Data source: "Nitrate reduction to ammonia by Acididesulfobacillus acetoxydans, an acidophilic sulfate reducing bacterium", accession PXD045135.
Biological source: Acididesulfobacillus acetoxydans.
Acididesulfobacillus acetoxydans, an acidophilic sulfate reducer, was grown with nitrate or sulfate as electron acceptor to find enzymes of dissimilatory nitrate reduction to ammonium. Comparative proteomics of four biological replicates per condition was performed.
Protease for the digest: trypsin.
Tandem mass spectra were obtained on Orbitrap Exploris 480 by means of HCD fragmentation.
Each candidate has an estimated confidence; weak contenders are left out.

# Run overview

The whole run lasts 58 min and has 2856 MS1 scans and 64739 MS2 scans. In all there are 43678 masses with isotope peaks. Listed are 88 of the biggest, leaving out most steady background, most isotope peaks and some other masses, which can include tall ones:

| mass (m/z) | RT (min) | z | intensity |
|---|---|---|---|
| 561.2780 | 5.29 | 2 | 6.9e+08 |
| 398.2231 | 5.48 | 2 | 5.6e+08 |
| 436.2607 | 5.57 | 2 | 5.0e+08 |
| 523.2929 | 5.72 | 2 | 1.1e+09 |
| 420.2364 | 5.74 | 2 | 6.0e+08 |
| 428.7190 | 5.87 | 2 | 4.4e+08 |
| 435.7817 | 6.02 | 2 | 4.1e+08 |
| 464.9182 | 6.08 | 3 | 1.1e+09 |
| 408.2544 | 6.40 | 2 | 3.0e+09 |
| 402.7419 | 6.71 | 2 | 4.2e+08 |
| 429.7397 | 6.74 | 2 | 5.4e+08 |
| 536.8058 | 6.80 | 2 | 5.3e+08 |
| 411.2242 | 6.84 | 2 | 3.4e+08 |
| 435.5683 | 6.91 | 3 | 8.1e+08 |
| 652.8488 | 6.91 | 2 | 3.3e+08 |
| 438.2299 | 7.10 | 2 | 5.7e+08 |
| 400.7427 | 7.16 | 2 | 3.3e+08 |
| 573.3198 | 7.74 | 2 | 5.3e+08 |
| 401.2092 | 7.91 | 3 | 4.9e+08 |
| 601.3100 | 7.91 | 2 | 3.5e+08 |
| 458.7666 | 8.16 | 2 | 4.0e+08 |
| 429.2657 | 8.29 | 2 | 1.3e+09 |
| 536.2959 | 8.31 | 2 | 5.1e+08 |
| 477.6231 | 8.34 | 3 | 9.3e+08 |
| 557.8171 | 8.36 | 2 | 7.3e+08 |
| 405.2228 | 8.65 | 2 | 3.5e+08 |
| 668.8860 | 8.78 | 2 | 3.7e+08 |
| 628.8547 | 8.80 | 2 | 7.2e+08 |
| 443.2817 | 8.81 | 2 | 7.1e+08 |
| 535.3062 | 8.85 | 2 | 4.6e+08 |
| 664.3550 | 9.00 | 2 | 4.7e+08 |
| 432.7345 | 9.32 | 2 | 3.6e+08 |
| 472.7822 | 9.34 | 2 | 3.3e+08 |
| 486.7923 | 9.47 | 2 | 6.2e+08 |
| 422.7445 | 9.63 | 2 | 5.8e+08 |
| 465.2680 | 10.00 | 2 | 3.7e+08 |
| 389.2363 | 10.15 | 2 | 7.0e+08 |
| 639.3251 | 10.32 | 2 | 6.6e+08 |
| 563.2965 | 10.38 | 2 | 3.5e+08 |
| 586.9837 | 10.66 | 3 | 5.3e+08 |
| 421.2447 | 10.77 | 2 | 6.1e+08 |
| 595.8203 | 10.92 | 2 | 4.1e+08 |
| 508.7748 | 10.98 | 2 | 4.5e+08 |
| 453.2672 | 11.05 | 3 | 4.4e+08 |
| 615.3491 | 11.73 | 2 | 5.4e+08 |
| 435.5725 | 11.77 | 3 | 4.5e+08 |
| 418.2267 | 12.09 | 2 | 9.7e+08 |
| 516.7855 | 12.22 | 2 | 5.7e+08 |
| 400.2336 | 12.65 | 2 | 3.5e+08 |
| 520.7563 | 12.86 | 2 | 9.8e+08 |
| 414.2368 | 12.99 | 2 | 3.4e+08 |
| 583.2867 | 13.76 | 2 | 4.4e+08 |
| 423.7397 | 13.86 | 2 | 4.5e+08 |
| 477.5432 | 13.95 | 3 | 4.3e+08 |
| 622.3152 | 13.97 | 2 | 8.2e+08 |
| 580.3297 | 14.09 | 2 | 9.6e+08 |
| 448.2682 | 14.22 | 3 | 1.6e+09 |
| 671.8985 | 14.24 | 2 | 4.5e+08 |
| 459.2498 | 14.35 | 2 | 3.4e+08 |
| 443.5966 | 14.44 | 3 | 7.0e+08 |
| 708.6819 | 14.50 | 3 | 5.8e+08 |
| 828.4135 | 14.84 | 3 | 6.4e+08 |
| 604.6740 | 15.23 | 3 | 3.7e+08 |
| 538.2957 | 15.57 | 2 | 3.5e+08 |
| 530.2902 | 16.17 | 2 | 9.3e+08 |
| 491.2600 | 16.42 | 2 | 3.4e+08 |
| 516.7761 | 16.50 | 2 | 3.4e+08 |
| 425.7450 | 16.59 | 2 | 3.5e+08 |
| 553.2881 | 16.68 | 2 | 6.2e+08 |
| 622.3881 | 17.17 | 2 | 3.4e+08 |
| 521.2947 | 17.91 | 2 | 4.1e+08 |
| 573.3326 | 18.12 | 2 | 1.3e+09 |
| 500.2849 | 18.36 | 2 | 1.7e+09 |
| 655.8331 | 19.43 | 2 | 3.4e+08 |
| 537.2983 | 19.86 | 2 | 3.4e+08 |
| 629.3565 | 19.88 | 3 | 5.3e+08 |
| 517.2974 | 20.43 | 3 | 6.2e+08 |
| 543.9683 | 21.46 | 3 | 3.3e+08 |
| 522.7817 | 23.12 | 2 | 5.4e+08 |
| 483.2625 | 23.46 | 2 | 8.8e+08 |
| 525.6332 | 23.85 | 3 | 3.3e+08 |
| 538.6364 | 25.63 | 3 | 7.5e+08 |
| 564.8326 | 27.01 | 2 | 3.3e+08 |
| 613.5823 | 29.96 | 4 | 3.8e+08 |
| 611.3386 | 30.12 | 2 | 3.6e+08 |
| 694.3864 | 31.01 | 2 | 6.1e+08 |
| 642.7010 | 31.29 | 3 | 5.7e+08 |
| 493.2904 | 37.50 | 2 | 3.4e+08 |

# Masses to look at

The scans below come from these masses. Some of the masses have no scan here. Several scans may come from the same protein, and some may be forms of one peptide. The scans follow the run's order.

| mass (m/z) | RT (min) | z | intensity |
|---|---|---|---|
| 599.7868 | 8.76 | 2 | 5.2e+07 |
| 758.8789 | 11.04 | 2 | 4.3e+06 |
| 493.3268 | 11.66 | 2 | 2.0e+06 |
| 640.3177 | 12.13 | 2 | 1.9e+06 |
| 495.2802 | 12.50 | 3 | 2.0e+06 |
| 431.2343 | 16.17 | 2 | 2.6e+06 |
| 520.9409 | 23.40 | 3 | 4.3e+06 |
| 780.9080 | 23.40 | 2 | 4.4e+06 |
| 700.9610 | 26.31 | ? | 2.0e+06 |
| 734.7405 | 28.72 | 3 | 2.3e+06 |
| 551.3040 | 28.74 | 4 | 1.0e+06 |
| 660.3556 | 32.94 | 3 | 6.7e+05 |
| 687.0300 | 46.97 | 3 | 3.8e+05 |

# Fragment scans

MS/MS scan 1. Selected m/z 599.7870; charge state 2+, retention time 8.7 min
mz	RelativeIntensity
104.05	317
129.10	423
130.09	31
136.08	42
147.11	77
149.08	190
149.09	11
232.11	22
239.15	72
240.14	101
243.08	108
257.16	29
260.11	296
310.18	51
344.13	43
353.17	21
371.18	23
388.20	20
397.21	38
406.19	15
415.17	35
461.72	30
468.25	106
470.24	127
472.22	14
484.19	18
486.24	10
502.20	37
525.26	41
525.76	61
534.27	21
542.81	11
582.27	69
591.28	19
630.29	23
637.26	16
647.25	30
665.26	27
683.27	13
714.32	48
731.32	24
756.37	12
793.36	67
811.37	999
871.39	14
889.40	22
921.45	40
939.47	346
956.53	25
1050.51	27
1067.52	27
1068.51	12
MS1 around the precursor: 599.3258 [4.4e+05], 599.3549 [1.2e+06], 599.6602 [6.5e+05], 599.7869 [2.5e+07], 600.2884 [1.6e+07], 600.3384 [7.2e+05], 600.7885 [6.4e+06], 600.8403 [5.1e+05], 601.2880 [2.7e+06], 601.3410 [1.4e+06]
Potential peptides:
1) MQKPMDASYK (99%)
Peaks accounted for: 811.37 [y7] | 129.10 [y1-H2O] | 939.47 [y8] | 104.05 [imm M] | 260.11 [b2] | 470.24 [y8++] | 243.08 [b2-NH3] | 468.25 [y4] | 147.11 [y1] | 793.36 [y7-H2O] | 525.76 [y9-NH3++] | 310.18 [y2] | 714.32 [y6] | 344.13 [int(PMD)] | 136.08 [imm Y] | 525.26 [y9-H2O++] | 921.45 [y8-H2O] | 397.21 [y3] | 502.20 [int(PMDAS)] | 415.17 [int(PMDA)] | 130.09 [y1-NH3] | 461.72 [y8-NH3++] | 257.16 [int(QK)] | 1067.52 [y9] | 1050.51 [y9-NH3] | 665.26 [int(PMDASY)] | 731.32 [b6] | 371.18 [b3-NH3] | 232.11 [a2] | 889.40 [b8] | 534.27 [y9++] | 388.20 [b3] | 406.19 [y7++] | 871.39 [b8-H2O] | 472.22 [int(KPMD)]

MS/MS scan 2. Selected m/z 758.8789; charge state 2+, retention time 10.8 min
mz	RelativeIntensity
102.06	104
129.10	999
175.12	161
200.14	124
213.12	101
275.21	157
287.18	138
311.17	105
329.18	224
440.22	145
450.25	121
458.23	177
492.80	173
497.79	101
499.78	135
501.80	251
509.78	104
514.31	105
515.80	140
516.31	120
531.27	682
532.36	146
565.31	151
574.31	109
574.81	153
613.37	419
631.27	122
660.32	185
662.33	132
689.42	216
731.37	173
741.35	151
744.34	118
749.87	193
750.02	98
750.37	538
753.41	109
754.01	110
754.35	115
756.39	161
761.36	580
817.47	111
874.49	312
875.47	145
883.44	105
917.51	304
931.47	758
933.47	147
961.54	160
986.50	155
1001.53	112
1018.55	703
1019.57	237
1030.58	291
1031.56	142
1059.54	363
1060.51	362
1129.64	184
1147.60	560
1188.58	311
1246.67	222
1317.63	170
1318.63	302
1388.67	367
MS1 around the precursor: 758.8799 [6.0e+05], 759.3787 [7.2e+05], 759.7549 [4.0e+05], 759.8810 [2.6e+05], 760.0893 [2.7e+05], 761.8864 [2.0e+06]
Potential peptides:
1) KAEEQGITEPQMR (99%)
Peaks accounted for: 931.47 [y8] | 531.27 [y4] | 761.36 [y6] | 750.37 [precursor-NH3++] | 1388.67 [y12] | 1059.54 [y9] | 1188.58 [y10] | 329.18 [b3] | 749.87 [precursor-H2O++] | 660.32 [y5] | 458.23 [b4] | 1317.63 [y11] | 175.12 [y1] | 756.39 [b7] | 986.50 [b9] | 440.22 [b4-H2O] | 200.14 [b2] | 744.34 [y6-NH3] | 311.17 [b3-H2O] | 102.06 [imm E]

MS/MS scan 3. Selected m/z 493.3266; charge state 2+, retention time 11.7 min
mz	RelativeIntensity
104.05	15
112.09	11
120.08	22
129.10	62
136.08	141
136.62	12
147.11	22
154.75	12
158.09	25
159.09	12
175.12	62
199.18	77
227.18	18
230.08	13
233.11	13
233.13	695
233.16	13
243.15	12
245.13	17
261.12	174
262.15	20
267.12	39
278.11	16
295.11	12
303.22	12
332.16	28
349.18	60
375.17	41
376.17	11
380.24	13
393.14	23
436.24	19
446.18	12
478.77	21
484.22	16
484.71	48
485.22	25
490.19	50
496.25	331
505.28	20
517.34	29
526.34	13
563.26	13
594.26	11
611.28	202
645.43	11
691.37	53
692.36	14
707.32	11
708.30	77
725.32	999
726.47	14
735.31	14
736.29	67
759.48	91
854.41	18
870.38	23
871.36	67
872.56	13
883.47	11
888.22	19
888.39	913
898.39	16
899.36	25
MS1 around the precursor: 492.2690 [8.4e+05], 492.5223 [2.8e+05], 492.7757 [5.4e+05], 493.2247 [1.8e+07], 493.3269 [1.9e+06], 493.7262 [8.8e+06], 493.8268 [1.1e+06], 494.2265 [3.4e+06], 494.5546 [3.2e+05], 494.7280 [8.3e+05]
Potential peptides:
1) LINKGILSK (90%)
Peaks accounted for: 759.48 [y7] | 199.18 [a2] | 129.10 [y1-H2O] | 517.34 [y5] | 147.11 [y1] | 227.18 [b2] | 380.24 [y7++] | 872.56 [y8] | 526.34 [b5] | 645.43 [y6]
Likely also present: PYNDFSSR/2 at m/z 493.23, with 175.12 [y1] | 261.12 [b2] | 262.15 [y2] | 349.18 [y3] | 375.17 [b3] | 490.19 [b4] | 496.25 [y4] | 611.28 [y5] | 725.32 [y6] | 888.39 [y7]

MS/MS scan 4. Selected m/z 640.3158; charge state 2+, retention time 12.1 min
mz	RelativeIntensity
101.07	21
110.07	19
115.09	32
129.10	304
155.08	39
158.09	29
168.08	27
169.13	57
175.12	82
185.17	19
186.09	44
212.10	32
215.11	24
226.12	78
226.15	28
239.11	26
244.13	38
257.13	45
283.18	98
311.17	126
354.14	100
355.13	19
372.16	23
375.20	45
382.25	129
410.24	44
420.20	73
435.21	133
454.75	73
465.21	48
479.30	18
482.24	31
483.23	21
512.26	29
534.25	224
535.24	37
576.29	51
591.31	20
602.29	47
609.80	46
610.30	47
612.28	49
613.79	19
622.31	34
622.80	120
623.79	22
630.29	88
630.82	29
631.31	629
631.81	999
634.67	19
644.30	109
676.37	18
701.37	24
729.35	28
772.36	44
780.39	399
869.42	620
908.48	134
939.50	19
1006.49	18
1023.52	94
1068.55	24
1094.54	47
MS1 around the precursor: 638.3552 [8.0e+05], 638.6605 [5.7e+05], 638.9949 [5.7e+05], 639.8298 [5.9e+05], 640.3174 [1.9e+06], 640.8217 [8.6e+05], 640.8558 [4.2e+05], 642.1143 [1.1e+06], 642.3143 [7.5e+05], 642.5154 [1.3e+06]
Potential peptides:
1) QGADKFVNGMGR (99%)
Peaks accounted for: 631.81 [precursor-NH3++] | 631.31 [precursor-H2O++] | 780.39 [y7] | 534.25 [y5] | 908.48 [y8] | 354.14 [b4-H2O] | 1023.52 [y9] | 630.29 [b6-NH3] | 175.12 [y1] | 420.20 [y4] | 454.75 [y8++] | 576.29 [y11++] | 1094.54 [y10] | 257.13 [b3] | 186.09 [b2] | 244.13 [int(DK)] | 482.24 [b5-H2O] | 512.26 [y9++] | 158.09 [a2] | 729.35 [b7-NH3] | 168.08 [b2-H2O] | 239.11 [b3-H2O] | 215.11 [y2-NH3] | 372.16 [b4] | 483.23 [b5-NH3] | 101.07 [a1] | 355.13 [b4-NH3] | 1006.49 [y9-NH3]
Likely also present: VGGPVPGAPGDAER/2 at m/z 639.83, with 311.17 [b4] | 375.20 [y3] | 410.24 [b5] | 644.30 [y6] | 772.36 [y8] | 869.42 [y9]

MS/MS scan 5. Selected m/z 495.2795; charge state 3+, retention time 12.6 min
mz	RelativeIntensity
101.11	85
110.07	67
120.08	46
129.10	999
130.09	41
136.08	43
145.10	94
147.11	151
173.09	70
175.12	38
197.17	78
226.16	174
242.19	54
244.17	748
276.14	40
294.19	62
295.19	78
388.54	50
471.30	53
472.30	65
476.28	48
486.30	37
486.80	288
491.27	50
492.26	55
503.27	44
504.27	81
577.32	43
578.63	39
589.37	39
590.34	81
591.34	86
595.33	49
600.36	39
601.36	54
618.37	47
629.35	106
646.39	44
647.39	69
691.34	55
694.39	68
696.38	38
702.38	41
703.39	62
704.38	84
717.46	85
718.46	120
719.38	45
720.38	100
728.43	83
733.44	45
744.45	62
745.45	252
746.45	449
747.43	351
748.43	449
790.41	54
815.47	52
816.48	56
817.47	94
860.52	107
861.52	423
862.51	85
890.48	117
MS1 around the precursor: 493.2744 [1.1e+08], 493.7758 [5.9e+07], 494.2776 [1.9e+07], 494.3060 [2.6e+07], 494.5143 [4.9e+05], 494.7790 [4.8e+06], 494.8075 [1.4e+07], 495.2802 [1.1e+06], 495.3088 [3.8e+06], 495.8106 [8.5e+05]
Potential peptides: not identified

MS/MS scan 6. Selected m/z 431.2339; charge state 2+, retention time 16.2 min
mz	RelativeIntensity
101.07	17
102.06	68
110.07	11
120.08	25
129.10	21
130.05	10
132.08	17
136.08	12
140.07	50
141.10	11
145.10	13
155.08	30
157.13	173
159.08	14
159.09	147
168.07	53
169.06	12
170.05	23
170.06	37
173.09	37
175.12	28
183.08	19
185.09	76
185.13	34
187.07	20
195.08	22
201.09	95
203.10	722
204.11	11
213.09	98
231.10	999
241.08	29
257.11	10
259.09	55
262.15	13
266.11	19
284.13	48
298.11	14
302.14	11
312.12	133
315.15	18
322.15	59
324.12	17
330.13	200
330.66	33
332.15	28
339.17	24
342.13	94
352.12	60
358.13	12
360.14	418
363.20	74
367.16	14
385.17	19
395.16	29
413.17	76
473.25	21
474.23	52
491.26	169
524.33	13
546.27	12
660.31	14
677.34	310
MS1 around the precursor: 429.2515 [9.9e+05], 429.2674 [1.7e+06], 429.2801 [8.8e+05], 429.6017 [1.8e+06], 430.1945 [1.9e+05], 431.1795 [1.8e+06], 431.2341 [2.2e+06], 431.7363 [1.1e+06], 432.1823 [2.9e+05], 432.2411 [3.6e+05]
Potential peptides:
1) ALWQTSR (99%)
Peaks accounted for: 677.34 [y5] | 157.13 [a2] | 491.26 [y4] | 159.09 [imm W] | 363.20 [y3] | 474.23 [y4-NH3] | 185.13 [b2] | 330.66 [y5-NH3++] | 175.12 [y1] | 339.17 [y5++] | 473.25 [y4-H2O] | 101.07 [imm Q] | 660.31 [y5-NH3] | 262.15 [y2]

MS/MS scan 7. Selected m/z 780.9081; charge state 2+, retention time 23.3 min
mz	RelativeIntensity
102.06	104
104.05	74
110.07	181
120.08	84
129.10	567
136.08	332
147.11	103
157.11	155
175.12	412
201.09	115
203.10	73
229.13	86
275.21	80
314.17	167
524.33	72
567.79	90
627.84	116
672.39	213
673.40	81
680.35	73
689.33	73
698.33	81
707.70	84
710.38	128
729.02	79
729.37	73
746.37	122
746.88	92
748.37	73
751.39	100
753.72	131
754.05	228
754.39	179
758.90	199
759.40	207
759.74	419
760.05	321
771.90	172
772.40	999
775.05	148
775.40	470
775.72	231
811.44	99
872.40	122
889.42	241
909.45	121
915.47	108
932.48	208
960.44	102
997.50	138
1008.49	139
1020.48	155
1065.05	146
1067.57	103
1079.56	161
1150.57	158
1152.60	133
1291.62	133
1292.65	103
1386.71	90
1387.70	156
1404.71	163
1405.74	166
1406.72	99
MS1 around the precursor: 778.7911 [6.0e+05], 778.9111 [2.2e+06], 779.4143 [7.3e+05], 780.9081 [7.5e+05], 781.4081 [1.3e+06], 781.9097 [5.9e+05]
Potential peptides:
1) RITAVMPYYGYAR (90%)
Peaks accounted for: 772.40 [precursor-NH3++] | 175.12 [y1] | 136.08 [imm Y] | 889.42 [y7] | 672.39 [b6] | 771.90 [precursor-H2O++] | 1404.71 [y12] | 1387.70 [y12-NH3] | 1020.48 [y8] | 157.11 [y1-H2O] | 1291.62 [y11] | 1152.60 [b10] | 872.40 [y7-NH3] | 915.47 [b8-NH3] | 567.79 [b10-H2O++] | 1386.71 [b12] | 229.13 [y2-NH3] | 104.05 [imm M] | 524.33 [b5-NH3]

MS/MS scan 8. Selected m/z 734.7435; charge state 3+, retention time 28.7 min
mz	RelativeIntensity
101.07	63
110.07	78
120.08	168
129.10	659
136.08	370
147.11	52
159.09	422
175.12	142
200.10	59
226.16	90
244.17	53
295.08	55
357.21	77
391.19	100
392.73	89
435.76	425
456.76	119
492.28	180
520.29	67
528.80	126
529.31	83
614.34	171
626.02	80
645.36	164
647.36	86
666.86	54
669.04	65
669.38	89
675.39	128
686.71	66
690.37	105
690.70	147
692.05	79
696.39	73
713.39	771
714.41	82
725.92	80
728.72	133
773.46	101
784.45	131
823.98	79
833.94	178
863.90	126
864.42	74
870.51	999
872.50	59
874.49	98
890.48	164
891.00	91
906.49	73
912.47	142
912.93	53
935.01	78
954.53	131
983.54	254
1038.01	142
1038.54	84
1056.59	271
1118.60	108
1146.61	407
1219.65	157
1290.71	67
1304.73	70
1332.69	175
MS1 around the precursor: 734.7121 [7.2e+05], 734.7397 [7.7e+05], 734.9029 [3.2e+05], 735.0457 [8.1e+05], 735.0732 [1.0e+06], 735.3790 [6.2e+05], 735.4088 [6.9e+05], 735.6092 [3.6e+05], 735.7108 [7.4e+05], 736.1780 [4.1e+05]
Potential peptides:
1) RFPNVVAQAYWPKEEVLR (90%)
Peaks accounted for: 870.51 [y7] | 435.76 [y7++] | 159.09 [imm W] | 1146.61 [b10] | 136.08 [imm Y] | 1056.59 [y8] | 983.54 [b9] | 492.28 [b9++] | 1332.69 [b11] | 614.34 [b5] | 120.08 [imm F] | 645.36 [y5] | 1219.65 [y9] | 175.12 [y1] | 728.72 [precursor-H2O+++] | 784.45 [b7] | 528.80 [y8++] | 456.76 [b8++] | 773.46 [y6] | 226.16 [int(PK)] | 392.73 [b7++] | 357.21 [b6++] | 696.39 [b6-NH3] | 1290.71 [y10] | 520.29 [y8-NH3++] | 101.07 [imm Q] | 200.10 [int(AQ)] | 666.86 [b11++]

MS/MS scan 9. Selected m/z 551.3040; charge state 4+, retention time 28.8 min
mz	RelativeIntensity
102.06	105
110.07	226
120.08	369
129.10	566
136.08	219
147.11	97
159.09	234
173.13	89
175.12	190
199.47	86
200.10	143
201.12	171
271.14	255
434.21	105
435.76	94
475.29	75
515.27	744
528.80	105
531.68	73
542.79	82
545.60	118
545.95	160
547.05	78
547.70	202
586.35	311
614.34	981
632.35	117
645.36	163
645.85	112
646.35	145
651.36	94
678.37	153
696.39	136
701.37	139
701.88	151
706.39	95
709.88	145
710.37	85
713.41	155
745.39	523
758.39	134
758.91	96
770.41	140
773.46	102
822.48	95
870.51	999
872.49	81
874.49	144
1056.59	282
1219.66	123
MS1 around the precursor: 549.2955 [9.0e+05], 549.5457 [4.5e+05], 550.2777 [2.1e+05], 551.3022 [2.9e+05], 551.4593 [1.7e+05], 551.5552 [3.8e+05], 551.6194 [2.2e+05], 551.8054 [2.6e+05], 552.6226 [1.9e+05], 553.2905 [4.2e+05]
The same neutral mass as scan 8, at another charge and at about the same time. Recurring here: scan 8's y1, y5, y6, y7, y7++, y8, y8++ and y9.
Potential peptides:
1) RFPNVVAQAYWPKEEVLR (99%)
Peaks accounted for: 870.51 [y7] | 614.34 [b5] | 515.27 [b4] | 745.39 [y12++] | 120.08 [imm F] | 586.35 [a5] | 1056.59 [y8] | 271.14 [int(AQA)] | 159.09 [imm W] | 136.08 [imm Y] | 175.12 [y1] | 645.36 [y5] | 713.41 [b6] | 701.88 [y11-NH3++ isotope] | 646.35 [y10++ isotope] | 709.88 [y11++] | 200.10 [int(AQ)] | 701.37 [y11-NH3++] | 696.39 [b6-NH3] | 1219.66 [y9] | 645.85 [y10++] | 102.06 [imm E] | 528.80 [y8++] | 773.46 [y6] | 435.76 [y7++] | 547.05 [precursor-NH3++++]

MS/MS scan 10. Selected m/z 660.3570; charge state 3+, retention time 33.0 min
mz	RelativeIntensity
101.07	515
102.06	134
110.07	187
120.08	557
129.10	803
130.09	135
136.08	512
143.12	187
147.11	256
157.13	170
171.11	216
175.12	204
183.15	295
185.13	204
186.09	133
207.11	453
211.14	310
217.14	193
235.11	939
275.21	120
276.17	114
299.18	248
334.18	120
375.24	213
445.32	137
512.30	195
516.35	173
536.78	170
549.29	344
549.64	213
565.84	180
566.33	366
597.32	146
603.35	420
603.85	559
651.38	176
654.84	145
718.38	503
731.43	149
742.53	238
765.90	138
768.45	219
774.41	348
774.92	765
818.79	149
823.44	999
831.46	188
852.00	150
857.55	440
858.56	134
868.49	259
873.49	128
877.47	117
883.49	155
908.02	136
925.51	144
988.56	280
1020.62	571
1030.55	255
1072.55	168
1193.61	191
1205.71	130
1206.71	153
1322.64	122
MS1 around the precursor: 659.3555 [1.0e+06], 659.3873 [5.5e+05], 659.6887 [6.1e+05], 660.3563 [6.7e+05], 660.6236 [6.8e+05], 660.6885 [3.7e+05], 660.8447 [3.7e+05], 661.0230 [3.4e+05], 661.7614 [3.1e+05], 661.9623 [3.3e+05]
Potential peptides:
1) YAVPLLEYFDQKHVTR (99%)
Peaks accounted for: 823.44 [y13++] | 235.11 [b2] | 774.92 [y12++] | 120.08 [imm F] | 101.07 [imm Q] | 136.08 [imm Y] | 718.38 [y11++] | 207.11 [a2] | 549.29 [y13+++] | 1030.55 [y8] | 768.45 [y6] | 375.24 [y3] | 175.12 [y1] | 512.30 [y4] | 1193.61 [y9] | 110.07 [imm H] | 883.49 [y7] | 765.90 [y12-H2O++] | 102.06 [imm E] | 1322.64 [y10] | 334.18 [b3] | 276.17 [y2]

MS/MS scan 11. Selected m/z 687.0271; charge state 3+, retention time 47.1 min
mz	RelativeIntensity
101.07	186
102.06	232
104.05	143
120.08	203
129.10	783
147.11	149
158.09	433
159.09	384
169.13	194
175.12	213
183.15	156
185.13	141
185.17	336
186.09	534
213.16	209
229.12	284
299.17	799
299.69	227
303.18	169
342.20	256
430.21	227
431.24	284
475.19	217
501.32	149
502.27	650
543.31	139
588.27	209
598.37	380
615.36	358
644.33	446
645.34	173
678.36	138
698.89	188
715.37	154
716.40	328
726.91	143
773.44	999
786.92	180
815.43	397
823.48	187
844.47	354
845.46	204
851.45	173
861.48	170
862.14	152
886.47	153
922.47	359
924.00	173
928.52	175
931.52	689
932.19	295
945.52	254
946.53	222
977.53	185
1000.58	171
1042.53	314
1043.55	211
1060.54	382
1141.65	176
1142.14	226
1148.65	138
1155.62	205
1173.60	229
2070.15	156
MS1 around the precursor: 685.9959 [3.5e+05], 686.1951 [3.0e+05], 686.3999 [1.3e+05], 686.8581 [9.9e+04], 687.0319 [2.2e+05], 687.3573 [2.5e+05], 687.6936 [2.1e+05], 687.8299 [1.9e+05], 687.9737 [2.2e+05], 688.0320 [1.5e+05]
Potential peptides:
1) NAIMIDDIIDTAGTIAQGAR (99%)
Peaks accounted for: 773.44 [y8] | 299.17 [b3] | 502.27 [y5] | 186.09 [b2] | 158.09 [a2] | 815.43 [y16++] | 1060.54 [y11] | 615.36 [y6] | 844.47 [y9] | 716.40 [y7] | 1042.53 [y11-H2O] | 229.12 [int(ID)] | 431.24 [y4] | 342.20 [int(DII)] | 945.52 [y10] | 1173.60 [y12] | 430.21 [b4] | 475.19 [int(MIDD)] | 175.12 [y1] | 1155.62 [y12-H2O] | 101.07 [imm Q] | 303.18 [y3] | 104.05 [imm M] | 185.13 [int(AI)]

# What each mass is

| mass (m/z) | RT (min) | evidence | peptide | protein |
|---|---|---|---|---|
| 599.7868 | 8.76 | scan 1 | MQKPMDASYK | Aldehyde dehydrogenase B (A0A8S0WW96) |
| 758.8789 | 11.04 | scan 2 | KAEEQGITEPQMR | Helix_turn_helix multiple antibiotic resistance protein (A0A8S0WZX8) |
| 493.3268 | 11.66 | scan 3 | LINKGILSK | Helix_turn_helix multiple antibiotic resistance protein (A0A8S0WZX8) |
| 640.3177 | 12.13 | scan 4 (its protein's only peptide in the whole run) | QGADKFVNGMGR | Crotonase superfamily (A0A8S0X4Z5) (rests on one peptide) |
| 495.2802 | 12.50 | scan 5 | no label | - |
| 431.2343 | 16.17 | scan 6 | ALWQTSR | Selenocysteine-specific elongation factor (A0A8S0W1S3) |
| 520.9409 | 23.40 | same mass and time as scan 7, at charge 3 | RITAVMPYYGYAR | prs |
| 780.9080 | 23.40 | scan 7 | RITAVMPYYGYAR | prs |
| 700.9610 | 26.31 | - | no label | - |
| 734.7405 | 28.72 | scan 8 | RFPNVVAQAYWPKEEVLR | Polymerase beta nucleotidyltransferase domain-containing protein (A0A8S0XV38) |
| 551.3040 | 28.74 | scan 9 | RFPNVVAQAYWPKEEVLR | Polymerase beta nucleotidyltransferase domain-containing protein (A0A8S0XV38) |
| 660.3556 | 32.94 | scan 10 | YAVPLLEYFDQKHVTR | Selenocysteine-specific elongation factor (A0A8S0W1S3) |
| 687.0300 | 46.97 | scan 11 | NAIMIDDIIDTAGTIAQGAR | prs |

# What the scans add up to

- Scans 2 and 3: 2 peptides of Helix_turn_helix multiple antibiotic resistance protein (DEACI_2017, A0A8S0WZX8). These scans cover residues 31-43 and 77-85 of its 165 residues.
- Scans 6 and 10: 2 peptides of Selenocysteine-specific elongation factor (DEACI_0437, A0A8S0W1S3). These scans cover residues 599-605 and 607-622 of its 631 residues.
- Scans 7 and 11: 2 peptides of Ribose-phosphate pyrophosphokinase (prs, A0A8S0WE65). These scans cover residues 86-98 and 215-234 of its 313 residues.